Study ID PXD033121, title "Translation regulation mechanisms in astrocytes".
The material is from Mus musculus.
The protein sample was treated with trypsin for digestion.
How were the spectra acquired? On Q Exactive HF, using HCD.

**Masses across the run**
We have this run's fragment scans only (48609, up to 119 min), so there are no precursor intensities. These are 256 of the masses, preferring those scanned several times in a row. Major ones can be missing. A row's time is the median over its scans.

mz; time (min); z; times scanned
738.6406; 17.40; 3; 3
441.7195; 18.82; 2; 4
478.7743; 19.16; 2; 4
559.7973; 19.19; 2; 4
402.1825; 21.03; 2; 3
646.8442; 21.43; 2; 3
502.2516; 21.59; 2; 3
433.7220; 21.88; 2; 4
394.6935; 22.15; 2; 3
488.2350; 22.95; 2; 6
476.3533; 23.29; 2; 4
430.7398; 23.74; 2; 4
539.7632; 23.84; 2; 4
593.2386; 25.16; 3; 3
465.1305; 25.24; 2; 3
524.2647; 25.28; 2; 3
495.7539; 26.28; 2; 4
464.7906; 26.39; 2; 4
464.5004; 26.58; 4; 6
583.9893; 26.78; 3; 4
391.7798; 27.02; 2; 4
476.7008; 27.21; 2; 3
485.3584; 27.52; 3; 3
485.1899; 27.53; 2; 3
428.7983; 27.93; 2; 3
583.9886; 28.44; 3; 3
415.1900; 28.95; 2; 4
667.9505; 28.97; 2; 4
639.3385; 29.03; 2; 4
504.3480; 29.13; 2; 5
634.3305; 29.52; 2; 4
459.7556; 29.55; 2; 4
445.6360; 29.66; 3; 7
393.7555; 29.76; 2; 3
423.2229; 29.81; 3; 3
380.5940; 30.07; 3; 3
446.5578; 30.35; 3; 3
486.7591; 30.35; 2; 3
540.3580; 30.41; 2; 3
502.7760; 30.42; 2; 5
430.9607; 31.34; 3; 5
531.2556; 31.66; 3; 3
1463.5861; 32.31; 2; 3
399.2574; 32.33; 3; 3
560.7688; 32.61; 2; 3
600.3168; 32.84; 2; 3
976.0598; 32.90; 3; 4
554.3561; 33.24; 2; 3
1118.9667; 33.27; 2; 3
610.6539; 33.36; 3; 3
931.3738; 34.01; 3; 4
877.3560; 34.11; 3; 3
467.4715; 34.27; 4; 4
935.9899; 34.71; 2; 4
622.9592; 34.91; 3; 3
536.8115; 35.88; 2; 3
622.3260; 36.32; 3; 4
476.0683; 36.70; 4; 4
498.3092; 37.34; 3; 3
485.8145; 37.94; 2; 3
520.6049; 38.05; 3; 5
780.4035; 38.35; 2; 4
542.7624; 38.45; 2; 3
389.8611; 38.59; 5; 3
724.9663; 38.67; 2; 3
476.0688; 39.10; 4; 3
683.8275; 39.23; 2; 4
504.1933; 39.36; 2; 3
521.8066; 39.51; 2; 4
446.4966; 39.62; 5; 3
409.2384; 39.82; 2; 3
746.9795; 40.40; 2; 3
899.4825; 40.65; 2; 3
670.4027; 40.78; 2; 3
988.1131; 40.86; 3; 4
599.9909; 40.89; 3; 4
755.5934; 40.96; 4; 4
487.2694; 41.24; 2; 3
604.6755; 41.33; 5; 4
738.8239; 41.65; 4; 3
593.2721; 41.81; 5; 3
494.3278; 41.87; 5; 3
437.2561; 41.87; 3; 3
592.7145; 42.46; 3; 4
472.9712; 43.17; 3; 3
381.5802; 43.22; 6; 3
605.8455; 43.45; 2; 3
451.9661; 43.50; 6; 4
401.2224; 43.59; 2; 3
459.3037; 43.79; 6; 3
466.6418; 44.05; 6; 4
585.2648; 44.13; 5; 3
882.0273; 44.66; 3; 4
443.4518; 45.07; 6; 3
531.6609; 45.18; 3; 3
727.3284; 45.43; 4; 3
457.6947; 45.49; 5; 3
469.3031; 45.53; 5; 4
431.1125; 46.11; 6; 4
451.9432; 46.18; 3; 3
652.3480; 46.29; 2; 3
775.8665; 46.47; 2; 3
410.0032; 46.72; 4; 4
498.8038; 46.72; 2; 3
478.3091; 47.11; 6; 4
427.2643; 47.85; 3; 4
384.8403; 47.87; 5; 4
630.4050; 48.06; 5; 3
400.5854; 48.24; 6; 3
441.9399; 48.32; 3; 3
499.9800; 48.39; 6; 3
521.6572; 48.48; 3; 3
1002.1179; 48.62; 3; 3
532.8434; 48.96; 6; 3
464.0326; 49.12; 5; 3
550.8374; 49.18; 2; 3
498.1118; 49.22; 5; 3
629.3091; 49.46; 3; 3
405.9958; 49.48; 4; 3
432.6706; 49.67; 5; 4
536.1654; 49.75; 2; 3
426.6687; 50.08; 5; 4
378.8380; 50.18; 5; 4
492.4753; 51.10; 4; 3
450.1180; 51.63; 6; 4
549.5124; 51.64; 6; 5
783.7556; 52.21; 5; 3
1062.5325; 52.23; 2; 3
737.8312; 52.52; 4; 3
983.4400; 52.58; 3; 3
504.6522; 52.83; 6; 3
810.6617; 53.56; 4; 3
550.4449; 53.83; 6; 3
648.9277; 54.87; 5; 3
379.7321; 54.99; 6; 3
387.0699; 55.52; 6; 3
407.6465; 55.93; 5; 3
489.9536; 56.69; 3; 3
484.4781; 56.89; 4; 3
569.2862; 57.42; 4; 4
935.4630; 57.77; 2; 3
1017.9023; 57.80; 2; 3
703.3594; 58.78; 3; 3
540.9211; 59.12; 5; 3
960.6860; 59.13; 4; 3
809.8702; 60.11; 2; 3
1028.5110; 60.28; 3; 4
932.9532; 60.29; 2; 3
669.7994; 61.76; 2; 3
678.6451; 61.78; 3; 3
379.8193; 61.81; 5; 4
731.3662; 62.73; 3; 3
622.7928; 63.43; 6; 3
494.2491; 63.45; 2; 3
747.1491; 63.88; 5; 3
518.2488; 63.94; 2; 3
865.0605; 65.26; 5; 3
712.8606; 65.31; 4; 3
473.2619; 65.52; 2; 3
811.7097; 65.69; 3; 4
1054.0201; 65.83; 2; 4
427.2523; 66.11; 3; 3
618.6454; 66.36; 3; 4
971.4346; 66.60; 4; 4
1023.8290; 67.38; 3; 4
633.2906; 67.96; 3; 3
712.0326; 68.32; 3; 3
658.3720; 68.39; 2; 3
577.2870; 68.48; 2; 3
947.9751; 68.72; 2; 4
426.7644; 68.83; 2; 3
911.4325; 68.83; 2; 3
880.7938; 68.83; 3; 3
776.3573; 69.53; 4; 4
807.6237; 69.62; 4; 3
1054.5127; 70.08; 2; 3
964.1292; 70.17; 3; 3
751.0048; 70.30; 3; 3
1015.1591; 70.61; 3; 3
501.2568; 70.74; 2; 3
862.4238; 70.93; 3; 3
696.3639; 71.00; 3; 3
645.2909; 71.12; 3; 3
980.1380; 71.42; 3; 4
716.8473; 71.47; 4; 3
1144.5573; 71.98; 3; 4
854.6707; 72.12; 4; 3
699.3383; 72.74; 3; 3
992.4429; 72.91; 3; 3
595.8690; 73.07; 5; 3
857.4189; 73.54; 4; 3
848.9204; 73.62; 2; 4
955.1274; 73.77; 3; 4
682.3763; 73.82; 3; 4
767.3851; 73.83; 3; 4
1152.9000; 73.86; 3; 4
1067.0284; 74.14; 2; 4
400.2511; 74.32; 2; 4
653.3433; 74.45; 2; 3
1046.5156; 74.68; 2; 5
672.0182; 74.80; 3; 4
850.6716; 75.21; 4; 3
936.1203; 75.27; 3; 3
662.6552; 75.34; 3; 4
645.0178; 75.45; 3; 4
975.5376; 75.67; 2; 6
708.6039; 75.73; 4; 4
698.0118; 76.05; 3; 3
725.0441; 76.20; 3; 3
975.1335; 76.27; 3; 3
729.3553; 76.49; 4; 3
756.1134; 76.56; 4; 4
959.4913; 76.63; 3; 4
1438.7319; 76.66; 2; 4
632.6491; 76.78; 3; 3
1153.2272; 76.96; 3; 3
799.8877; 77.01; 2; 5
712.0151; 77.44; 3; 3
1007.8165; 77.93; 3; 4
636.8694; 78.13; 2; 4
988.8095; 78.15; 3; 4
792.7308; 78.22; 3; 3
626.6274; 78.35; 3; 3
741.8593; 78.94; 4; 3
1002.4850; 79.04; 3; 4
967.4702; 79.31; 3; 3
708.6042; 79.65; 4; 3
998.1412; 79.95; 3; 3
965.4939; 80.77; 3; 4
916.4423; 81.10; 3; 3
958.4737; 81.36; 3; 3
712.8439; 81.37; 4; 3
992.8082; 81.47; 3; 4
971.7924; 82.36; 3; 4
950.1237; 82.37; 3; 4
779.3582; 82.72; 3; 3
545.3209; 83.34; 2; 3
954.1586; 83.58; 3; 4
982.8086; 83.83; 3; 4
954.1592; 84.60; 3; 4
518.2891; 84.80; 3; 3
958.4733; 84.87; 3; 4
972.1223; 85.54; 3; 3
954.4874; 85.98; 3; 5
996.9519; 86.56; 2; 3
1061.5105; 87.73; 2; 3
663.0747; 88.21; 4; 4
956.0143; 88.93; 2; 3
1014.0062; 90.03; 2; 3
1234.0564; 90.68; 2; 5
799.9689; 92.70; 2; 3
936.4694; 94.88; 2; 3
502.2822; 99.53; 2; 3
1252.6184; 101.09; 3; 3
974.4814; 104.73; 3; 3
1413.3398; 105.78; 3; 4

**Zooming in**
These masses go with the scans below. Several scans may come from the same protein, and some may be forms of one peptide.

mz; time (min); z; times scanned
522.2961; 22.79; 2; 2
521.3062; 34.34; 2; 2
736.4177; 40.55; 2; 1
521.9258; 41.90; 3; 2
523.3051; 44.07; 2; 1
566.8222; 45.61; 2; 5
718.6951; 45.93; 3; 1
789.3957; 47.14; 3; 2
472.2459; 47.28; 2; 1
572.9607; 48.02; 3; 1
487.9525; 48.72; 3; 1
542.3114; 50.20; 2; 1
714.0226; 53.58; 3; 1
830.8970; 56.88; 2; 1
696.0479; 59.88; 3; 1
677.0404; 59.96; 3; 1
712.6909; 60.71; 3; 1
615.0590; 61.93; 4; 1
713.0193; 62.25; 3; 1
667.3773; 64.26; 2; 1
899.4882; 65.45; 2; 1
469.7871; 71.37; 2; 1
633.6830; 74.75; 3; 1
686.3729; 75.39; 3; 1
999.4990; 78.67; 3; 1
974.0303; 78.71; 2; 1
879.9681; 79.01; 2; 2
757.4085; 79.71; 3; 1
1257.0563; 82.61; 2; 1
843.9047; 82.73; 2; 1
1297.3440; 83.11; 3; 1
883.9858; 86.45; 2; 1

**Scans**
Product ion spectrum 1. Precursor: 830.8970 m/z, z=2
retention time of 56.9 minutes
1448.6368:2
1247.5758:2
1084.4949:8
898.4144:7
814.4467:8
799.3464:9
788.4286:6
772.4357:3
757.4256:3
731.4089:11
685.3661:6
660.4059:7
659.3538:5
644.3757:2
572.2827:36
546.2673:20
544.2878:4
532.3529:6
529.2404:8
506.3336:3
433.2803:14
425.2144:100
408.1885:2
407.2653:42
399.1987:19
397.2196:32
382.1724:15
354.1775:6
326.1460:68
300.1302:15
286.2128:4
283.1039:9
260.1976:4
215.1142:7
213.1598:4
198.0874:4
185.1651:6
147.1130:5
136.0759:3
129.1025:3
Ion assignments:
* 147.1130 = y1
* 799.3464 = y7
* 898.4144 = y8
* 1084.4949 = y9
* 1448.6368 = y12
* 213.1598 = b2
* 129.1025 = y1-H2O
* 185.1651 = a2
* 136.0759 = imm Y
Likeliest peptide: VLNSYWVGEDSTYK - 0.90

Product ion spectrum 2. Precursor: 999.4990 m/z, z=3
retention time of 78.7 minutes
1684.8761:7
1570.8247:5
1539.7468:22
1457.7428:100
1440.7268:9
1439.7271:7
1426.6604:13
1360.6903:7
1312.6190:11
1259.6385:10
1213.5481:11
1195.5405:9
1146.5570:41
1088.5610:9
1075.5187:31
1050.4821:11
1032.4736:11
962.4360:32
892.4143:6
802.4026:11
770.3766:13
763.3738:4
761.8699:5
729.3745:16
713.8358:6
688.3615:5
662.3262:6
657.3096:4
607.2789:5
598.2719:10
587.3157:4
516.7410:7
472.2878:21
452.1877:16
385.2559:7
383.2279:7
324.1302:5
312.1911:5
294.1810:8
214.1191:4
Ion assignments:
* 385.2559 = y3
* 472.2878 = y4
* 587.3157 = y5
* 688.3615 = y6
* 802.4026 = y7
* 962.4360 = y8
* 1075.5187 = y9
* 1146.5570 = y10
* 1259.6385 = y11
* 1360.6903 = y12
* 1457.7428 = y13
* 729.3745 = y13++
* 1570.8247 = y14
* 1684.8761 = y15
* 324.1302 = b3
* 452.1877 = b4
* 662.3262 = b6
* 763.3738 = b7
* 892.4143 = b8
* 1050.4821 = b10
* 1213.5481 = b11
* 607.2789 = b11++
* 1312.6190 = b12
* 1426.6604 = b13
* 713.8358 = b13++
* 1539.7468 = b14
* 770.3766 = b14++
* 1439.7271 = y13-H2O
* 1440.7268 = y13-NH3
* 1032.4736 = b10-H2O
* 516.7410 = b10-H2O++
* 1195.5405 = b11-H2O
* 598.2719 = b11-H2O++
* 761.8699 = b14-NH3++
* 214.1191 = internal VN
* 294.1810 = internal PLT-H2O
* 312.1911 = internal PLT
* 383.2279 = internal PTIA
Likeliest peptide: ADHQPLTEASYVNLPTIALC(+57.02)NTDSPLR - 0.99

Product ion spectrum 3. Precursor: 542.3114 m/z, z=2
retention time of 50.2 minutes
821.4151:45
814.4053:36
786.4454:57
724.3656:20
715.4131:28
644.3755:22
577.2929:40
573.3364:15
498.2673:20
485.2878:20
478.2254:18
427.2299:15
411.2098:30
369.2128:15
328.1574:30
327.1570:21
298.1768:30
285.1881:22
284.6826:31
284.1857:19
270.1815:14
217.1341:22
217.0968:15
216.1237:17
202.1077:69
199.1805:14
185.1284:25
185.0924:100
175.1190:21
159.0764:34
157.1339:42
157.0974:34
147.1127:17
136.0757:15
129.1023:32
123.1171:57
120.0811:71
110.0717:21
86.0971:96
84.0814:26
Ion assignments:
* 147.1127 = y1
* 573.3364 = y7
* 644.3755 = y8
* 715.4131 = y9
* 786.4454 = y10
* 185.0924 = b2
* 298.1768 = b3
* 369.2128 = b4
* 129.1023 = y1-H2O
* 157.0974 = a2
* 270.1815 = a3
* 84.0814 = imm K-NH3
* 86.0971 = imm L/I
Likeliest peptide: (+42.01)-AAIAAAAAAAAAK - 0.75

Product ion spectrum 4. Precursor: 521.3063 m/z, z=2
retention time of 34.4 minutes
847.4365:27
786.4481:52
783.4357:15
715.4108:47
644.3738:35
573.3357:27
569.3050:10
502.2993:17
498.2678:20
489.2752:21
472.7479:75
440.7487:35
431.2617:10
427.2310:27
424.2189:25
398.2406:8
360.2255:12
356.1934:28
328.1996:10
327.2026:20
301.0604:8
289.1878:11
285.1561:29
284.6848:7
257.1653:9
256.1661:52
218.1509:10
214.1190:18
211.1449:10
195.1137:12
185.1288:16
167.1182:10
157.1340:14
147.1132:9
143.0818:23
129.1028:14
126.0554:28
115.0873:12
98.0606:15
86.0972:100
Ion assignments:
* 147.1132 = y1
* 218.1509 = y2
* 289.1878 = y3
* 360.2255 = y4
* 431.2617 = y5
* 502.2993 = y6
* 573.3357 = y7
* 644.3738 = y8
* 715.4108 = y9
* 786.4481 = y10
* 143.0818 = b2
* 256.1661 = b3
* 327.2026 = b4
* 398.2406 = b5
* 129.1028 = y1-H2O
* 115.0873 = a2
* 157.1340 = internal AI-CO
* 185.1288 = internal AI
* 214.1190 = internal AAA
* 285.1561 = internal AAAA
* 86.0972 = imm L/I
Likeliest peptide: AAIAAAAAAAAAK - 0.99

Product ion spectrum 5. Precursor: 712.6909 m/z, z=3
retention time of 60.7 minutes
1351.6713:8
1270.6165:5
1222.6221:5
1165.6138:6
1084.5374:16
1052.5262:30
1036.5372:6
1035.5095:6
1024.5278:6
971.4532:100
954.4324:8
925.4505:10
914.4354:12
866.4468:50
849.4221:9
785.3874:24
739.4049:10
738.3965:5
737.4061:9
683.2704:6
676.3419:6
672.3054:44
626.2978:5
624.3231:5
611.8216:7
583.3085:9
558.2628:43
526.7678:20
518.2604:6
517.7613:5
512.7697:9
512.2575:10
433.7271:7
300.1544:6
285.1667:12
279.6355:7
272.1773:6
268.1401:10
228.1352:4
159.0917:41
Ion assignments:
* 558.2628 = y5
* 279.6355 = y5++
* 672.3054 = y6
* 785.3874 = y7
* 914.4354 = y8
* 971.4532 = y9
* 1084.5374 = y10
* 1270.6165 = y11
* 849.4221 = y15++
* 285.1667 = b2
* 624.3231 = b6
* 737.4061 = b7
* 866.4468 = b8
* 433.7271 = b8++
* 1052.5262 = b9
* 526.7678 = b9++
* 1165.6138 = b10
* 583.3085 = b10++
* 1222.6221 = b11
* 611.8216 = b11++
* 1351.6713 = b12
* 676.3419 = b12++
* 954.4324 = y9-NH3
* 268.1401 = b2-NH3
* 1035.5095 = b9-NH3
* 517.7613 = b9-H2O++
* 1024.5278 = a9
* 228.1352 = internal IN
* 300.1544 = internal GLE
* 159.0917 = imm W
* 518.2604 = b9-H2O++ isotope
Likeliest peptide: QRPGQGLEWIGEINPNDGR - 0.99

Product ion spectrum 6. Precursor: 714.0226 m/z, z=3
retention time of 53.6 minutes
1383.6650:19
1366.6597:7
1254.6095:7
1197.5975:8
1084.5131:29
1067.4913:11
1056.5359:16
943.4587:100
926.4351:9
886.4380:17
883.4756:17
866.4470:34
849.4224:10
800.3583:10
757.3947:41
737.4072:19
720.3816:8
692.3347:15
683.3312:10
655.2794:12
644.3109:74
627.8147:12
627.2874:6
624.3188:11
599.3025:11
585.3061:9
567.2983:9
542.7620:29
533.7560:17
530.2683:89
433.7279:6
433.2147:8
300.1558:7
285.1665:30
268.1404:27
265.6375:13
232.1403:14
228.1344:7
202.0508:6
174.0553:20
Ion assignments:
* 1056.5359 = y9
* 1084.5131 = b9
* 542.7620 = b9++
* 1197.5975 = b10
* 599.3025 = b10++
* 1254.6095 = b11
* 627.8147 = b11++
* 1383.6650 = b12
* 692.3347 = b12++
* 1067.4913 = b9-NH3
* 533.7560 = b9-H2O++
* 1366.6597 = b12-NH3
* 683.3312 = b12-H2O++
Likeliest peptide: EGYTIYKTQLGEDHEKTK - 0.60

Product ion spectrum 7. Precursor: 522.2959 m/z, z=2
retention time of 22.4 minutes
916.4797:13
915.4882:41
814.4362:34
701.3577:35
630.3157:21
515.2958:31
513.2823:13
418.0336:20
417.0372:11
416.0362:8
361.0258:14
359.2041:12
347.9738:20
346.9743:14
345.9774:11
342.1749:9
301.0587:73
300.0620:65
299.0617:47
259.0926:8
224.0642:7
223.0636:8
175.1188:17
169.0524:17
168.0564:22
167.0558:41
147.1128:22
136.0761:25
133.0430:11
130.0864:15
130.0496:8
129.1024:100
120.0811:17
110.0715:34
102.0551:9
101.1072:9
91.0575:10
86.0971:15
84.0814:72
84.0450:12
Ion assignments:
* 175.1188 = y1
* 359.2041 = y3
* 515.2958 = y5
* 630.3157 = y6
* 701.3577 = y7
* 814.4362 = y8
* 915.4882 = y9
* 342.1749 = y3-NH3
* 101.1072 = a1
* 84.0814 = imm K-NH3
* 86.0971 = imm L/I
Likeliest peptide: KTLADGVPSR - 0.99

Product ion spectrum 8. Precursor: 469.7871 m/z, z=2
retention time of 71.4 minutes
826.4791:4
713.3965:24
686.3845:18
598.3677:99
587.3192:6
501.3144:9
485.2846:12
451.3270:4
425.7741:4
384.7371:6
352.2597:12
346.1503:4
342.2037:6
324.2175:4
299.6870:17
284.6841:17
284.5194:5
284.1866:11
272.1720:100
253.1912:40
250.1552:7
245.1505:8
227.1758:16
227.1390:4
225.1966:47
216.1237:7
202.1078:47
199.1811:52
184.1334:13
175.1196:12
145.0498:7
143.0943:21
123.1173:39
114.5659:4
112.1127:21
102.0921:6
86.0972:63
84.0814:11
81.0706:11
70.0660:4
Ion assignments:
* 175.1196 = y1
* 272.1720 = y2
* 587.3192 = y5
* 686.3845 = y6
* 253.1912 = b2
* 352.2597 = b3
* 451.3270 = b4
* 112.1127 = a1
* 225.1966 = a2
* 70.0660 = imm P
* 86.0972 = imm L/I
Likeliest peptide: (+26.02)-LLVVTDPR - 0.85

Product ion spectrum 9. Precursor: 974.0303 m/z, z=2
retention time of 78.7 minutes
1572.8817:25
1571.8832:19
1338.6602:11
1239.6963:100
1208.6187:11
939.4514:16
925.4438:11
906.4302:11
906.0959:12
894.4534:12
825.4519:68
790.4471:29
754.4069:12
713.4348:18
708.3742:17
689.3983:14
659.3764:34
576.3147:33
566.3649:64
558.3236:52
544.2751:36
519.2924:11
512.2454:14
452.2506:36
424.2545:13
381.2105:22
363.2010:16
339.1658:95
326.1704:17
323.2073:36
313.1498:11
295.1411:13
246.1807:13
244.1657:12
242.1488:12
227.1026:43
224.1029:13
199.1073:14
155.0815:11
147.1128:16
Ion assignments:
* 147.1128 = y1
* 246.1807 = y2
* 519.2924 = y4
* 576.3147 = y5
* 689.3983 = y6
* 790.4471 = y7
Likeliest peptide: APGTALKSNSMVTLGC(+57.02)LVK - 0.80

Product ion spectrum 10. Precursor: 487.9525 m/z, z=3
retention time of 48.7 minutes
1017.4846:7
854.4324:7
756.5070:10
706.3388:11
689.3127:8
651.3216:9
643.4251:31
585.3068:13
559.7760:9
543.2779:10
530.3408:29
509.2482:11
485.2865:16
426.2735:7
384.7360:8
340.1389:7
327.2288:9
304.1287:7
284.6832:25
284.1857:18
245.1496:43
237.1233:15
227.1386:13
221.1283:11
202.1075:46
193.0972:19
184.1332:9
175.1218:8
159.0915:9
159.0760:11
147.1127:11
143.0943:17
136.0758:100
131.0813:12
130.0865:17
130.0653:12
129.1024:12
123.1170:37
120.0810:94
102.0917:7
Ion assignments: none made
Likeliest peptide: no confident match

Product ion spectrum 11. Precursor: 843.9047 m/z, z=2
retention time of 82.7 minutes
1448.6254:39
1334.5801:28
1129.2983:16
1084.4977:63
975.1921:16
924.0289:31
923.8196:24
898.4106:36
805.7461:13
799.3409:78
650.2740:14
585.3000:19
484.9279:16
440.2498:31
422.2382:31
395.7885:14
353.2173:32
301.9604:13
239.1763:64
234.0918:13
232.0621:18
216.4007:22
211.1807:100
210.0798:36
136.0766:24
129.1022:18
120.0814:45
Ion assignments:
* 799.3409 = y7
* 898.4106 = y8
* 1084.4977 = y9
* 1334.5801 = y11
* 1448.6254 = y12
* 239.1763 = b2
* 353.2173 = b3
* 440.2498 = b4
* 129.1022 = y1-H2O
* 422.2382 = b4-H2O
* 585.3000 = b5-H2O
* 211.1807 = a2
* 136.0766 = imm Y
Likeliest peptide: (+26.02)-VLNSYWVGEDSTYK - 0.35

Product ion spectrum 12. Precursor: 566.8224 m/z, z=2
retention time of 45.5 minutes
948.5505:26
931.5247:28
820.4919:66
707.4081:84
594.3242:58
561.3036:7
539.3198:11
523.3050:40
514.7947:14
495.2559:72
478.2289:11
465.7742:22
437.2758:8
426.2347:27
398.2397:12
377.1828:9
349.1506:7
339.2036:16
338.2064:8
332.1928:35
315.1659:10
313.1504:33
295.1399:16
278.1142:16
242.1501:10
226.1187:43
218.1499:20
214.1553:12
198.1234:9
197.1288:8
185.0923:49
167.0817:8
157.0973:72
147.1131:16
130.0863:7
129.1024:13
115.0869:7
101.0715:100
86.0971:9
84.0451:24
Ion assignments:
* 147.1131 = y1
* 218.1499 = y2
* 332.1928 = y3
* 495.2559 = y4
* 594.3242 = y5
* 707.4081 = y6
* 820.4919 = y7
* 948.5505 = y8
* 523.3050 = y9++
* 185.0923 = b2
* 313.1504 = b3
* 426.2347 = b4
* 539.3198 = b5
* 129.1024 = y1-H2O
* 130.0863 = y1-NH3
* 315.1659 = y3-NH3
* 478.2289 = y4-NH3
* 931.5247 = y8-NH3
* 514.7947 = y9-NH3++
* 167.0817 = b2-H2O
* 295.1399 = b3-H2O
* 157.0973 = a2
* 398.2397 = a4
* 198.1234 = internal PQ-CO
* 214.1553 = internal QL-CO
* 226.1187 = internal PQ
* 242.1501 = internal QL
* 278.1142 = internal YN
* 339.2036 = internal PQL
* 349.1506 = internal YNA
* 377.1828 = internal VYN
* 84.0451 = imm Q-NH3
* 86.0971 = imm L/I
* 101.0715 = imm Q
Likeliest peptide: SPQLLVYNAK - 0.99

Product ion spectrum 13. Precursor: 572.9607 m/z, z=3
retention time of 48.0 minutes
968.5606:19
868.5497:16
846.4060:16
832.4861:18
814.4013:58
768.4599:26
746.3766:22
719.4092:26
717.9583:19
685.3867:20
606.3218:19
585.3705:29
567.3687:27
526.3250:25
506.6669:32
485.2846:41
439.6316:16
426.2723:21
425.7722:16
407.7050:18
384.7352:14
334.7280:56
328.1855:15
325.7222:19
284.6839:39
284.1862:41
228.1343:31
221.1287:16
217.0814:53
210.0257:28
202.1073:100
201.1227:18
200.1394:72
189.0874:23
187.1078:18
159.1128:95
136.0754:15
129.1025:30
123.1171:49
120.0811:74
Ion assignments: none made
Likeliest peptide: no confident match

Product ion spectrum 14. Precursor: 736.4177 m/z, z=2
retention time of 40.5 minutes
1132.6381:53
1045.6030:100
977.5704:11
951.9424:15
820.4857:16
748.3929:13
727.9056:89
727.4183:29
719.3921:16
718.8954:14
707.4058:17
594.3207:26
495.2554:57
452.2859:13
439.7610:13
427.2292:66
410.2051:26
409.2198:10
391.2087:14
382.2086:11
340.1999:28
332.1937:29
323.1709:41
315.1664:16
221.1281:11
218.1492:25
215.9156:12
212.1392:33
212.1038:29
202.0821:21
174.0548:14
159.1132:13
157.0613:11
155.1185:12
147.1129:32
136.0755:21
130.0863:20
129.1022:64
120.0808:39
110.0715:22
Compared with scan 12, the neutral mass is about 339.19 Da heavier. The peaks in common include that scan's y1, y2, y3, y4, y5, y6 and y7.
Ion assignments:
* 147.1129 = y1
* 218.1492 = y2
* 332.1937 = y3
* 495.2554 = y4
* 594.3207 = y5
* 707.4058 = y6
* 820.4857 = y7
* 1045.6030 = y9
* 1132.6381 = y10
* 212.1038 = b2
* 340.1999 = b3
* 427.2292 = b4
* 439.7610 = b8++
* 977.5704 = b9
* 129.1022 = y1-H2O
* 130.0863 = y1-NH3
* 315.1664 = y3-NH3
* 323.1709 = b3-NH3
* 409.2198 = b4-H2O
* 410.2051 = b4-NH3
* 748.3929 = b7-NH3
* 727.4183 = precursor-H2O++
* 727.9056 = precursor-NH3++
* 452.2859 = internal PQLL
* 136.0755 = imm Y
Likeliest peptide: (+26.02)-QGKSPQLLVYNAK - 0.85

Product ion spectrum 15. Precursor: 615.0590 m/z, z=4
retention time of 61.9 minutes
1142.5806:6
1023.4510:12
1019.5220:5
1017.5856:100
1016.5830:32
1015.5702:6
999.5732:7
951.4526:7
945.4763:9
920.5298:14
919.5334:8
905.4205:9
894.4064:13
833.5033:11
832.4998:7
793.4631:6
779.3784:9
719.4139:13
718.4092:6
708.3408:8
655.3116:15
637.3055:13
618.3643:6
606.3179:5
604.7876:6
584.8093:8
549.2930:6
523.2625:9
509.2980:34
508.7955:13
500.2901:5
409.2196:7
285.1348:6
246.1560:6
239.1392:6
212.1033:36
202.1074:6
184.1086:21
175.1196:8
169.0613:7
Ion assignments:
* 175.1196 = y1
* 246.1560 = y2
* 409.2196 = y3
* 523.2625 = y4
* 637.3055 = y5
* 708.3408 = y6
* 779.3784 = y7
* 894.4064 = y8
* 1023.4510 = y9
* 604.7876 = y11++
* 655.3116 = y12++
* 945.4763 = y17++
* 905.4205 = b7-NH3
Likeliest peptide: (+42.01)-QLFHPEQLITGKEDAANNYAR - 0.80

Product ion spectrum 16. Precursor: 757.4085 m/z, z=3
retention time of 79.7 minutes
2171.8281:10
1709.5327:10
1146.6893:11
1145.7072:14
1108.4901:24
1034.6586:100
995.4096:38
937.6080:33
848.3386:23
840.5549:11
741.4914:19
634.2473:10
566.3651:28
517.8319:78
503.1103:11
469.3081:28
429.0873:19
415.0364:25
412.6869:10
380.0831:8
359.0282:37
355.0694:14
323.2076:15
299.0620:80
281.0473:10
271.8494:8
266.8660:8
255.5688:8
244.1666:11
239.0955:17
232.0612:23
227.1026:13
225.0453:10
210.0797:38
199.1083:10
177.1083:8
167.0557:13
Ion assignments:
* 244.1666 = y2
* 741.4914 = y7
* 840.5549 = y8
* 937.6080 = y9
* 469.3081 = y9++
* 1034.6586 = y10
* 517.8319 = y10++
* 634.2473 = b5
* 848.3386 = b7
* 995.4096 = b8
* 1108.4901 = b9
Likeliest peptide: TC(+57.02)EKDVDFIQPPVLLTLGPK - 0.90

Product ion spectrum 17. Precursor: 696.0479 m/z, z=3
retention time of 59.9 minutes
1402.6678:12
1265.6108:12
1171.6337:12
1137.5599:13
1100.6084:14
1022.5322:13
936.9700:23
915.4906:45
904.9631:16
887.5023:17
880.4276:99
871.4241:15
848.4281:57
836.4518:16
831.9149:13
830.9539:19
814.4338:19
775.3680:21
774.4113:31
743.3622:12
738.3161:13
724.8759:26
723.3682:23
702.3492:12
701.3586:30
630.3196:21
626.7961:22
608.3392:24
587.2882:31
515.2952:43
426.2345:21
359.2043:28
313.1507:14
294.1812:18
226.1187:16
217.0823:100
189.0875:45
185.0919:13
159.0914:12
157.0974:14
Relative to scan 12, this peptide measures about 953.49 Da heavier. The peaks in common include that scan's b2, b3 and b4. Moved by the same mass: scan 12's y1 to 1100.6084 (y10 here).
Ion assignments:
* 359.2043 = y3
* 515.2952 = y5
* 630.3196 = y6
* 701.3586 = y7
* 814.4338 = y8
* 1100.6084 = y10
* 724.8759 = y13++
* 774.4113 = y14++
* 830.9539 = y15++
* 887.5023 = y16++
* 185.0919 = b2
* 313.1507 = b3
* 426.2345 = b4
* 915.4906 = b8
* 1171.6337 = b10
* 157.0974 = a2
Likeliest peptide: SPQLLVYNAK(+57.02)TLADGVPSR - 0.75

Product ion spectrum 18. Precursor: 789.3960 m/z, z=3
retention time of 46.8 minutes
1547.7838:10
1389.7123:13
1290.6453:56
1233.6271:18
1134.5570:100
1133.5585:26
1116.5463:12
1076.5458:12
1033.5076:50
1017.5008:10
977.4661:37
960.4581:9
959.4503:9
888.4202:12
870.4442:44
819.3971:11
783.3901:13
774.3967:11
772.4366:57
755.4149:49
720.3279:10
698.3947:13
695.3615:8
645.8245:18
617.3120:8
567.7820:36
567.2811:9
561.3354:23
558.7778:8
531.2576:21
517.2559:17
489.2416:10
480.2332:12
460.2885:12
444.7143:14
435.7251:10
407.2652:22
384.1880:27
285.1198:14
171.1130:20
Ion assignments:
* 1076.5458 = y8
* 1133.5585 = y9
* 1033.5076 = b10
* 517.2559 = b10++
* 1134.5570 = b11
* 567.7820 = b11++
* 1233.6271 = b12
* 617.3120 = b12++
* 1290.6453 = b13
* 645.8245 = b13++
* 531.2576 = y4-H2O
* 558.7778 = y9-NH3++
* 959.4503 = b9-NH3
* 480.2332 = b9-NH3++
* 1116.5463 = b11-H2O
* 783.3901 = precursor-H2O+++
* 960.4581 = b9-NH3 isotope
Likeliest peptide: FRVLAC(+57.02)GGDGTVGWILDC(+57.02)IEK - 0.55

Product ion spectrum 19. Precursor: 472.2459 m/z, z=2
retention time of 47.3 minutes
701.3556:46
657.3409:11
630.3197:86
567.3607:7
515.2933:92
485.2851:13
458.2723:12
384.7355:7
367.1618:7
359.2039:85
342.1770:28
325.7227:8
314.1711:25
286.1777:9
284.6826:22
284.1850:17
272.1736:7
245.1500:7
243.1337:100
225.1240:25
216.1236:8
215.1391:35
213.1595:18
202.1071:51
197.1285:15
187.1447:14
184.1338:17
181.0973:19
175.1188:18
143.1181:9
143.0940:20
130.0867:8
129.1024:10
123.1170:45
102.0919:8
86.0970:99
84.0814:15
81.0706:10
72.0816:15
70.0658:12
Relative to scan 7, the neutral mass is about 100.10 Da lighter. Recurring here: scan 7's y1, y3, y5, y6 and y7.
Ion assignments:
* 175.1188 = y1
* 359.2039 = y3
* 458.2723 = y4
* 515.2933 = y5
* 630.3197 = y6
* 701.3556 = y7
* 243.1337 = b2
* 314.1711 = b3
* 342.1770 = y3-NH3
* 225.1240 = b2-H2O
* 215.1391 = a2
* 286.1777 = a3
* 197.1285 = internal VP
* 70.0658 = imm P
* 72.0816 = imm V
* 86.0970 = imm L/I
Likeliest peptide: (+27.99)-TLADGVPSR - 0.80; or T(+27.99)LADGVPSR - 0.10

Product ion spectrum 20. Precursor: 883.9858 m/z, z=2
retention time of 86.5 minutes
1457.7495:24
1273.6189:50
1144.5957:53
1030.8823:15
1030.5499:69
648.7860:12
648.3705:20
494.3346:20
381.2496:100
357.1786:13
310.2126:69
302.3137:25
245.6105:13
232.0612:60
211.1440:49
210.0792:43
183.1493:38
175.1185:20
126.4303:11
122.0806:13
Ion assignments:
* 175.1185 = y1
* 648.3705 = y6
* 1030.5499 = y10
* 1144.5957 = y11
* 1457.7495 = y14
* 211.1440 = b2
* 310.2126 = b3
* 381.2496 = b4
* 494.3346 = b5
* 183.1493 = a2
* 357.1786 = internal IEN
Likeliest peptide: (+26.02)-AIVAIENPADVSVISSR - 0.85

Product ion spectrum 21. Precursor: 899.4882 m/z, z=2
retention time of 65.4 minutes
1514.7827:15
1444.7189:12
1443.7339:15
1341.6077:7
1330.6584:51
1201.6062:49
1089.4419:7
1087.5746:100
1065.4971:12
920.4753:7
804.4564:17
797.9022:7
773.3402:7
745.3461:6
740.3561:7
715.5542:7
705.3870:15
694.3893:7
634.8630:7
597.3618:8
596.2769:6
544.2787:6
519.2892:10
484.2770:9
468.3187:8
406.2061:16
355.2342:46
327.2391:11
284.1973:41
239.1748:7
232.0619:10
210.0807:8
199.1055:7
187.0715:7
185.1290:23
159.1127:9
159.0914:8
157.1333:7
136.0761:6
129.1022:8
Ion assignments: none made
Likeliest peptide: no peptide assigned

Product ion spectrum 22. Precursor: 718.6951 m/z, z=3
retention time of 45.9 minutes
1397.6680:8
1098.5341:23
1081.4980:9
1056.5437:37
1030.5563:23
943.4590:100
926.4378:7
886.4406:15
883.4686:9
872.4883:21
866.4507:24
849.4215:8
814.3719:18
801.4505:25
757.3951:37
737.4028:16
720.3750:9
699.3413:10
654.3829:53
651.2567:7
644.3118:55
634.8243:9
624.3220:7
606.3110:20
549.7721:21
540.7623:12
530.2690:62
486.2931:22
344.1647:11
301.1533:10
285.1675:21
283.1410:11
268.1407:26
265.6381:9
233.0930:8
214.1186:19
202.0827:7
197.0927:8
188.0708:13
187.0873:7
Ion assignments: none made
Likeliest peptide: none found

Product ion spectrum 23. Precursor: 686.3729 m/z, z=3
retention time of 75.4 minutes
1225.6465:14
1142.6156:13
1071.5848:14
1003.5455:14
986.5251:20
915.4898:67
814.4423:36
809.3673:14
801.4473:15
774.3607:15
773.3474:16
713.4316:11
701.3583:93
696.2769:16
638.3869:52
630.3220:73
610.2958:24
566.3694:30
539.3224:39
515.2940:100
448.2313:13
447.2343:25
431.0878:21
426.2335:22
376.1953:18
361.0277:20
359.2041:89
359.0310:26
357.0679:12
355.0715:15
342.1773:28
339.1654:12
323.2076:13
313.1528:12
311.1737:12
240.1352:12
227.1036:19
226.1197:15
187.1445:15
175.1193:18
Compared with scan 12, the neutral mass is about 924.47 Da heavier. The peaks in common include scan 12's b3, b4 and b5. Shifted by that mass: scan 12's y1 to 1071.5848 (y10 here).
Ion assignments:
* 175.1193 = y1
* 359.2041 = y3
* 515.2940 = y5
* 630.3220 = y6
* 701.3583 = y7
* 814.4423 = y8
* 1071.5848 = y10
* 313.1528 = b3
* 426.2335 = b4
* 539.3224 = b5
* 638.3869 = b6
* 801.4473 = b7
* 915.4898 = b8
* 986.5251 = b9
* 1142.6156 = b10
* 342.1773 = y3-NH3
* 1225.6465 = b11-H2O
* 226.1197 = internal PQ
Likeliest peptide: SPQLLVYNAK(+27.99)TLADGVPSR - 0.90

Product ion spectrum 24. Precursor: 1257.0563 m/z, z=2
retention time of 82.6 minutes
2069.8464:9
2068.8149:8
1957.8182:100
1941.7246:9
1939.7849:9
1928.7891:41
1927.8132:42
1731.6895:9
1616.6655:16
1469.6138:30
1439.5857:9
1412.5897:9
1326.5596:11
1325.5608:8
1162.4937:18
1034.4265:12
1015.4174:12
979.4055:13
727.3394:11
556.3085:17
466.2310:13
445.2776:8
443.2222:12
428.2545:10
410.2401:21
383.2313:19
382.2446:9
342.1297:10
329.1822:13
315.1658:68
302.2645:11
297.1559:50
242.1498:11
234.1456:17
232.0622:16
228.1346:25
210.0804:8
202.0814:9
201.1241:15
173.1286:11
Ion assignments:
* 1162.4937 = y9
* 1325.5608 = y10
* 1412.5897 = y11
* 1469.6138 = y12
* 1616.6655 = y13
* 1731.6895 = y14
* 1957.8182 = y16
* 979.4055 = y16++
* 228.1346 = b2
* 315.1658 = b3
* 428.2545 = b4
* 556.3085 = b5
* 1939.7849 = y16-H2O
* 2068.8149 = y17-NH3
* 1034.4265 = y17-H2O++
* 297.1559 = b3-H2O
* 410.2401 = b4-H2O
* 173.1286 = internal SL-CO
* 201.1241 = internal SL
* 1326.5596 = y10 isotope
Likeliest peptide: INSLQPEDFGSYYC(+57.02)QHHYGTP - 0.90

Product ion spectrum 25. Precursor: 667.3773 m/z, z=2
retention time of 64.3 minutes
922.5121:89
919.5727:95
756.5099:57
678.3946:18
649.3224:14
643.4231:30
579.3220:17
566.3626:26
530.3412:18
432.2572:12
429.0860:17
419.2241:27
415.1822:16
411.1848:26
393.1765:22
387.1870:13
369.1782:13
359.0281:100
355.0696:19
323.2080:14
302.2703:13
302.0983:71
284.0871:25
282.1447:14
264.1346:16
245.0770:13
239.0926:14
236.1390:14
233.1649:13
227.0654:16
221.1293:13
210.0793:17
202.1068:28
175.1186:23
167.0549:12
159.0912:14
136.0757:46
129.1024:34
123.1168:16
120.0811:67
Ion assignments:
* 175.1186 = y1
* 530.3412 = y4
* 643.4231 = y5
* 756.5099 = y6
* 919.5727 = y7
* 245.0770 = b2
* 302.0983 = b3
* 415.1822 = b4
* 227.0654 = b2-H2O
* 284.0871 = b3-H2O
* 387.1870 = a4
* 136.0757 = imm Y
Likeliest peptide: (+42.01)-SDGIYIINLKR - 0.85

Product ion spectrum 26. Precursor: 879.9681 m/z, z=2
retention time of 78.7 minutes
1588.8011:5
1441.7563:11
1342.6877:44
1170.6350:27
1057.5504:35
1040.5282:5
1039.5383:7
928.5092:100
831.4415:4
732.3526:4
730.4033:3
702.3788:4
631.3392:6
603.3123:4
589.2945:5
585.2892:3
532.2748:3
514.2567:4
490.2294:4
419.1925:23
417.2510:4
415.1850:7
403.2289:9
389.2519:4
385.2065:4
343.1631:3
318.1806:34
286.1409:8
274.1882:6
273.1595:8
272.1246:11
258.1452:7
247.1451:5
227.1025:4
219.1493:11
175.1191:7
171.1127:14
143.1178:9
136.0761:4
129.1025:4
Ion assignments:
* 175.1191 = y1
* 274.1882 = y2
* 403.2289 = y3
* 631.3392 = y5
* 730.4033 = y6
* 831.4415 = y7
* 928.5092 = y8
* 1057.5504 = y9
* 1170.6350 = y10
* 1342.6877 = y11
* 1441.7563 = y12
* 1588.8011 = y13
* 171.1127 = b2
* 318.1806 = b3
* 417.2510 = b4
* 589.2945 = b5
* 702.3788 = b6
* 1039.5383 = y9-H2O
* 1040.5282 = y9-NH3
* 143.1178 = a2
* 389.2519 = a4
* 219.1493 = internal VF-CO
* 227.1025 = internal EP
* 247.1451 = internal VF
* 258.1452 = internal D(+57.02)L-CO
* 272.1246 = internal VD(+57.02)
* 286.1409 = internal D(+57.02)L
* 385.2065 = internal VD(+57.02)L
* 415.1850 = internal D(+57.02)LE
* 419.1925 = internal FVD(+57.02)
* 532.2748 = internal FVD(+57.02)L
Likeliest peptide: AVFVD(+57.02)LEPTVIDEVR - 0.90

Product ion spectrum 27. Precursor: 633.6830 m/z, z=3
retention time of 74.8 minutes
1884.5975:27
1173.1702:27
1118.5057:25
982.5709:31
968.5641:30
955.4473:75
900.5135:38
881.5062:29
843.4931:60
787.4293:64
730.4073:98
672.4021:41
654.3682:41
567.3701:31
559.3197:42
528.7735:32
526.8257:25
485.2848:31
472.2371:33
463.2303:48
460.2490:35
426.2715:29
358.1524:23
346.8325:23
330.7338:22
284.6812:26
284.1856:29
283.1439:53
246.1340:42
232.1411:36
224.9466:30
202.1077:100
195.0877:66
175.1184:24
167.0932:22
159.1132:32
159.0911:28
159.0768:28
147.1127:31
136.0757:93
Ion assignments:
* 175.1184 = y1
* 460.2490 = y3
* 559.3197 = y4
* 672.4021 = y5
* 787.4293 = y6
* 900.5135 = y7
* 195.0877 = b2
* 358.1524 = b3
* 167.0932 = a2
* 136.0757 = imm Y
Likeliest peptide: GHYTIGKEIIDLVLD(+57.02)R - 0.70

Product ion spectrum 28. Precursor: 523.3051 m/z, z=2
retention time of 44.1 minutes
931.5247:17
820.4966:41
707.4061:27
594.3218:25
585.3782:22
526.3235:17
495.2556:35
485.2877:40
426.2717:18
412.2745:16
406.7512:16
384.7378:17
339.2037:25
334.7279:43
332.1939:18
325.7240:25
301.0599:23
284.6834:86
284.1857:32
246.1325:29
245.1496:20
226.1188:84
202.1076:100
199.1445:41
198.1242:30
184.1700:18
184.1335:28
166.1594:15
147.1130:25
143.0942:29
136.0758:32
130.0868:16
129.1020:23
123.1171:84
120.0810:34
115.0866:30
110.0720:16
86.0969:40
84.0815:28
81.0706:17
Against scan 12, this peptide measures about 87.03 Da lighter. The peaks in common include that scan's y1, y3, y4, y5, y6 and y7. Moved by the same mass: scan 12's b3 to 226.1188 (b2 here), b4 to 339.2037 (b3 here).
Ion assignments:
* 147.1130 = y1
* 332.1939 = y3
* 495.2556 = y4
* 594.3218 = y5
* 707.4061 = y6
* 820.4966 = y7
* 226.1188 = b2
* 339.2037 = b3
* 129.1020 = y1-H2O
* 130.0868 = y1-NH3
* 931.5247 = y8-NH3
* 198.1242 = a2
* 84.0815 = imm K-NH3
* 86.0969 = imm L/I
* 136.0758 = imm Y
Likeliest peptide: PQLLVYNAK - 0.99

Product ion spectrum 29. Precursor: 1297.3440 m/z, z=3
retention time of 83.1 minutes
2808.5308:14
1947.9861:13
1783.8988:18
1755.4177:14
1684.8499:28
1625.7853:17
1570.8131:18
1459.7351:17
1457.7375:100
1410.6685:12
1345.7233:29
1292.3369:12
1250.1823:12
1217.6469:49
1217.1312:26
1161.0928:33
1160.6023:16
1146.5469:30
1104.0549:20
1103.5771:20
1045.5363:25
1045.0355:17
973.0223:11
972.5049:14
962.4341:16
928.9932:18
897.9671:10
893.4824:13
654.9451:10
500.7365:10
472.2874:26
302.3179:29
Against scan 2, the neutral mass is about 893.53 Da heavier. The peaks in common include that scan's y4, y8, y10, y13, y14 and y15. Shifted by that mass, divided by the ion's charge: that scan's b3 to 1217.6469 (b11 here), b4 to 1345.7233 (b12 here), b13++ to 1160.6023 (b21++ here), b14++ to 1217.1312 (b22++ here).
Ion assignments:
* 472.2874 = y4
* 962.4341 = y8
* 1146.5469 = y10
* 1457.7375 = y13
* 1570.8131 = y14
* 1684.8499 = y15
* 1217.6469 = b11
* 1345.7233 = b12
* 893.4824 = b16++
* 928.9932 = b17++
* 972.5049 = b18++
* 1103.5771 = b20++
* 1160.6023 = b21++
* 1217.1312 = b22++
* 1045.0355 = b19-H2O++
* 1045.5363 = b19-NH3++
Likeliest peptide: LLVVTDPRADHQPLTEASYVNLPTIALC(+57.02)NTDSPLR - 0.90

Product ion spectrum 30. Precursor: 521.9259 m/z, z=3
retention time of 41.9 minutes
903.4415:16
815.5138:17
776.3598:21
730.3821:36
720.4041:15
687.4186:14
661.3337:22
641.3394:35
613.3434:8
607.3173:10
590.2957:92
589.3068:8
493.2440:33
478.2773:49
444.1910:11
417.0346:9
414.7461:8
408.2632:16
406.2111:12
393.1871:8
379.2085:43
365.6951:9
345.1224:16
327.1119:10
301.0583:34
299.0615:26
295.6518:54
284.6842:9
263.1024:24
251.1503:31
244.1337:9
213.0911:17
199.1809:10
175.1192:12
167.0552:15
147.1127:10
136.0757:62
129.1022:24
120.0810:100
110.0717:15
Ion assignments:
* 147.1127 = y1
* 406.2111 = y3
* 493.2440 = y4
* 590.2957 = y5
* 295.6518 = y5++
* 661.3337 = y6
* 776.3598 = y7
* 251.1503 = b2
* 379.2085 = b3
* 478.2773 = b4
* 641.3394 = b5
* 903.4415 = b7
* 129.1022 = y1-H2O
* 613.3434 = a5
* 263.1024 = internal FD
* 327.1119 = internal PSC(+57.02)-H2O
* 345.1224 = internal PSC(+57.02)
* 444.1910 = internal PSC(+57.02)V
* 110.0717 = imm H
* 120.0810 = imm F
* 136.0757 = imm Y
Likeliest peptide: LHQVYFDAPSC(+57.02)VK - 0.99

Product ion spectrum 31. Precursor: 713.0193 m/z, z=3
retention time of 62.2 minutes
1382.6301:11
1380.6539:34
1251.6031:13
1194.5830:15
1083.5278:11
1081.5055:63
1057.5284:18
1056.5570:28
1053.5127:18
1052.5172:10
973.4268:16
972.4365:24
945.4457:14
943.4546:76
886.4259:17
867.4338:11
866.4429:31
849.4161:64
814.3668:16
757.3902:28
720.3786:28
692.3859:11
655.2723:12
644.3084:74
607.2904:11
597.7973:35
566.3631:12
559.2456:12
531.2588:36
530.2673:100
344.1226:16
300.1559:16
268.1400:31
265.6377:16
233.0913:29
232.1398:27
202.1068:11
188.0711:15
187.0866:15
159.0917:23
Relative to scan 5, the neutral mass is about 0.99 Da heavier. Shared peaks include that scan's b8 and b9. Moved by the same mass: scan 5's y5 to 559.2456, y9 to 972.4365.
Ion assignments:
* 232.1398 = y2
* 559.2456 = y5
* 972.4365 = y9
* 866.4429 = b8
* 1052.5172 = b9
* 655.2723 = y6-H2O
* 1382.6301 = y12-H2O
* 268.1400 = b2-NH3
* 607.2904 = b6-NH3
* 720.3786 = b7-NH3
* 849.4161 = b8-NH3
* 300.1559 = internal GLE
* 159.0917 = imm W
Likeliest peptide: QRPGQGLEWIGEINPN(+0.98)DGR - 0.80

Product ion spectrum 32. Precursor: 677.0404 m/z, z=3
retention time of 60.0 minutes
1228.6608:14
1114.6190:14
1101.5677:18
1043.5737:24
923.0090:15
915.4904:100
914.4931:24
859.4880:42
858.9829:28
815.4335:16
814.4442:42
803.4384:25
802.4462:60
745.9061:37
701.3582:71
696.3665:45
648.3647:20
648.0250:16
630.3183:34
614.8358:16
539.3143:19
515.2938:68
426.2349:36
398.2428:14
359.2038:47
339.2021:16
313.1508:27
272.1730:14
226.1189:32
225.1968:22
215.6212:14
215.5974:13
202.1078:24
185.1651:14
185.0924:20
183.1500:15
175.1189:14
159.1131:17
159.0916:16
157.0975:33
Compared with scan 23, the neutral mass is about 28.00 Da lighter. Recurring here: that scan's b5, b8, y1, y3, y5, y6, y7 and y8. Shifted by that mass: that scan's b10 to 1114.6190, y10 to 1043.5737.
Ion assignments:
* 175.1189 = y1
* 359.2038 = y3
* 515.2938 = y5
* 630.3183 = y6
* 701.3582 = y7
* 814.4442 = y8
* 1043.5737 = y10
* 1228.6608 = y12
* 614.8358 = y12++
* 696.3665 = y13++
* 745.9061 = y14++
* 802.4462 = y15++
* 858.9829 = y16++
* 923.0090 = y17++
* 185.0924 = b2
* 313.1508 = b3
* 426.2349 = b4
* 539.3143 = b5
* 915.4904 = b8
* 1114.6190 = b10
* 914.4931 = y17-NH3++
* 157.0975 = a2
* 398.2428 = a4
* 226.1189 = internal PQ
* 339.2021 = internal PQL
* 859.4880 = y16++ isotope
Likeliest peptide: SPQLLVYNAKTLADGVPSR - 0.99

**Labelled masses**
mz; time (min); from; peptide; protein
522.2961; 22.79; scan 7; KTLADGVPSR; Igk
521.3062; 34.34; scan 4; AAIAAAAAAAAAK; Rpl14
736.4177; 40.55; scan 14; (+26.02)-QGKSPQLLVYNAK; Igk
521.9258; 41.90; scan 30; LHQVYFDAPSC(+57.02)VK; Syp
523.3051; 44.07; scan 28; PQLLVYNAK; Igk
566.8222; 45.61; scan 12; SPQLLVYNAK; Igk
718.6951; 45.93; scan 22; not assigned; -
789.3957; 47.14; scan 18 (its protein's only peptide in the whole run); FRVLAC(+57.02)GGDGTVGWILDC(+57.02)IEK (uncertain); Dgkb, if the peptide is right (rests on one peptide)
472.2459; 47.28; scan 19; (+27.99)-TLADGVPSR (site uncertain); Igk
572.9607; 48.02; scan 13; not assigned; -
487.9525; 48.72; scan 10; not assigned; -
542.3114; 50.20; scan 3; (+42.01)-AAIAAAAAAAAAK (uncertain); Rpl14, if the peptide is right
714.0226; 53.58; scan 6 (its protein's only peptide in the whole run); EGYTIYKTQLGEDHEKTK (uncertain); Cluh, if the peptide is right (rests on one peptide)
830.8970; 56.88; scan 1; VLNSYWVGEDSTYK; Rpl15
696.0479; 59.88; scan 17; SPQLLVYNAK(+57.02)TLADGVPSR (uncertain); Igk, if the peptide is right
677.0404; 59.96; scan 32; SPQLLVYNAKTLADGVPSR; Igk
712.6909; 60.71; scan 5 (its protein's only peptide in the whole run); QRPGQGLEWIGEINPNDGR; Ig heavy chain V region TEPC 1017 (P03980) (rests on one peptide)
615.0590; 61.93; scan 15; (+42.01)-QLFHPEQLITGKEDAANNYAR (uncertain); Tuba1a (or a close relative), if the peptide is right
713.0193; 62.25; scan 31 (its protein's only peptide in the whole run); QRPGQGLEWIGEINPN(+0.98)DGR (uncertain); Ig heavy chain V region TEPC 1017 (P03980), if the peptide is right (rests on one peptide)
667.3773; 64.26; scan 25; (+42.01)-SDGIYIINLKR; Rpsa
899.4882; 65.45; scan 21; not assigned; -
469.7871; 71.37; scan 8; (+26.02)-LLVVTDPR; Rpsa
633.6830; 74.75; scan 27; GHYTIGKEIIDLVLD(+57.02)R (uncertain); Tuba1a (or a close relative), if the peptide is right
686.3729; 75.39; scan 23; SPQLLVYNAK(+27.99)TLADGVPSR; Igk
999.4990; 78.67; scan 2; ADHQPLTEASYVNLPTIALC(+57.02)NTDSPLR; Rpsa
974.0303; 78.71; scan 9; APGTALKSNSMVTLGC(+57.02)LVK (uncertain); -
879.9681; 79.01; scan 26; AVFVD(+57.02)LEPTVIDEVR; Tuba1a (or a close relative)
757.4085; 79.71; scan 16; TC(+57.02)EKDVDFIQPPVLLTLGPK; Grn
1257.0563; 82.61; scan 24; INSLQPEDFGSYYC(+57.02)QHHYGTP; a variant or close relative of Igk
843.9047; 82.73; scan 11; (+26.02)-VLNSYWVGEDSTYK (only a guess); Rpl15, if the peptide is right
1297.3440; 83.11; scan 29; LLVVTDPRADHQPLTEASYVNLPTIALC(+57.02)NTDSPLR; Rpsa
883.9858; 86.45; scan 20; (+26.02)-AIVAIENPADVSVISSR; Rpsa

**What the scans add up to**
- Scans 2, 8, 20, 25 and 29: 5 peptides of Small ribosomal subunit protein uS2 (Rpsa, P14206). These scans cover residues 43-53, 64-80 and 121-155 of its 295 residues.
- Scans 7, 12, 14, 19, 23, 24, 28 and 32: 7 peptides of Igk protein (Igk, I6L978) or of its close relatives. Scan 17 may belong here too.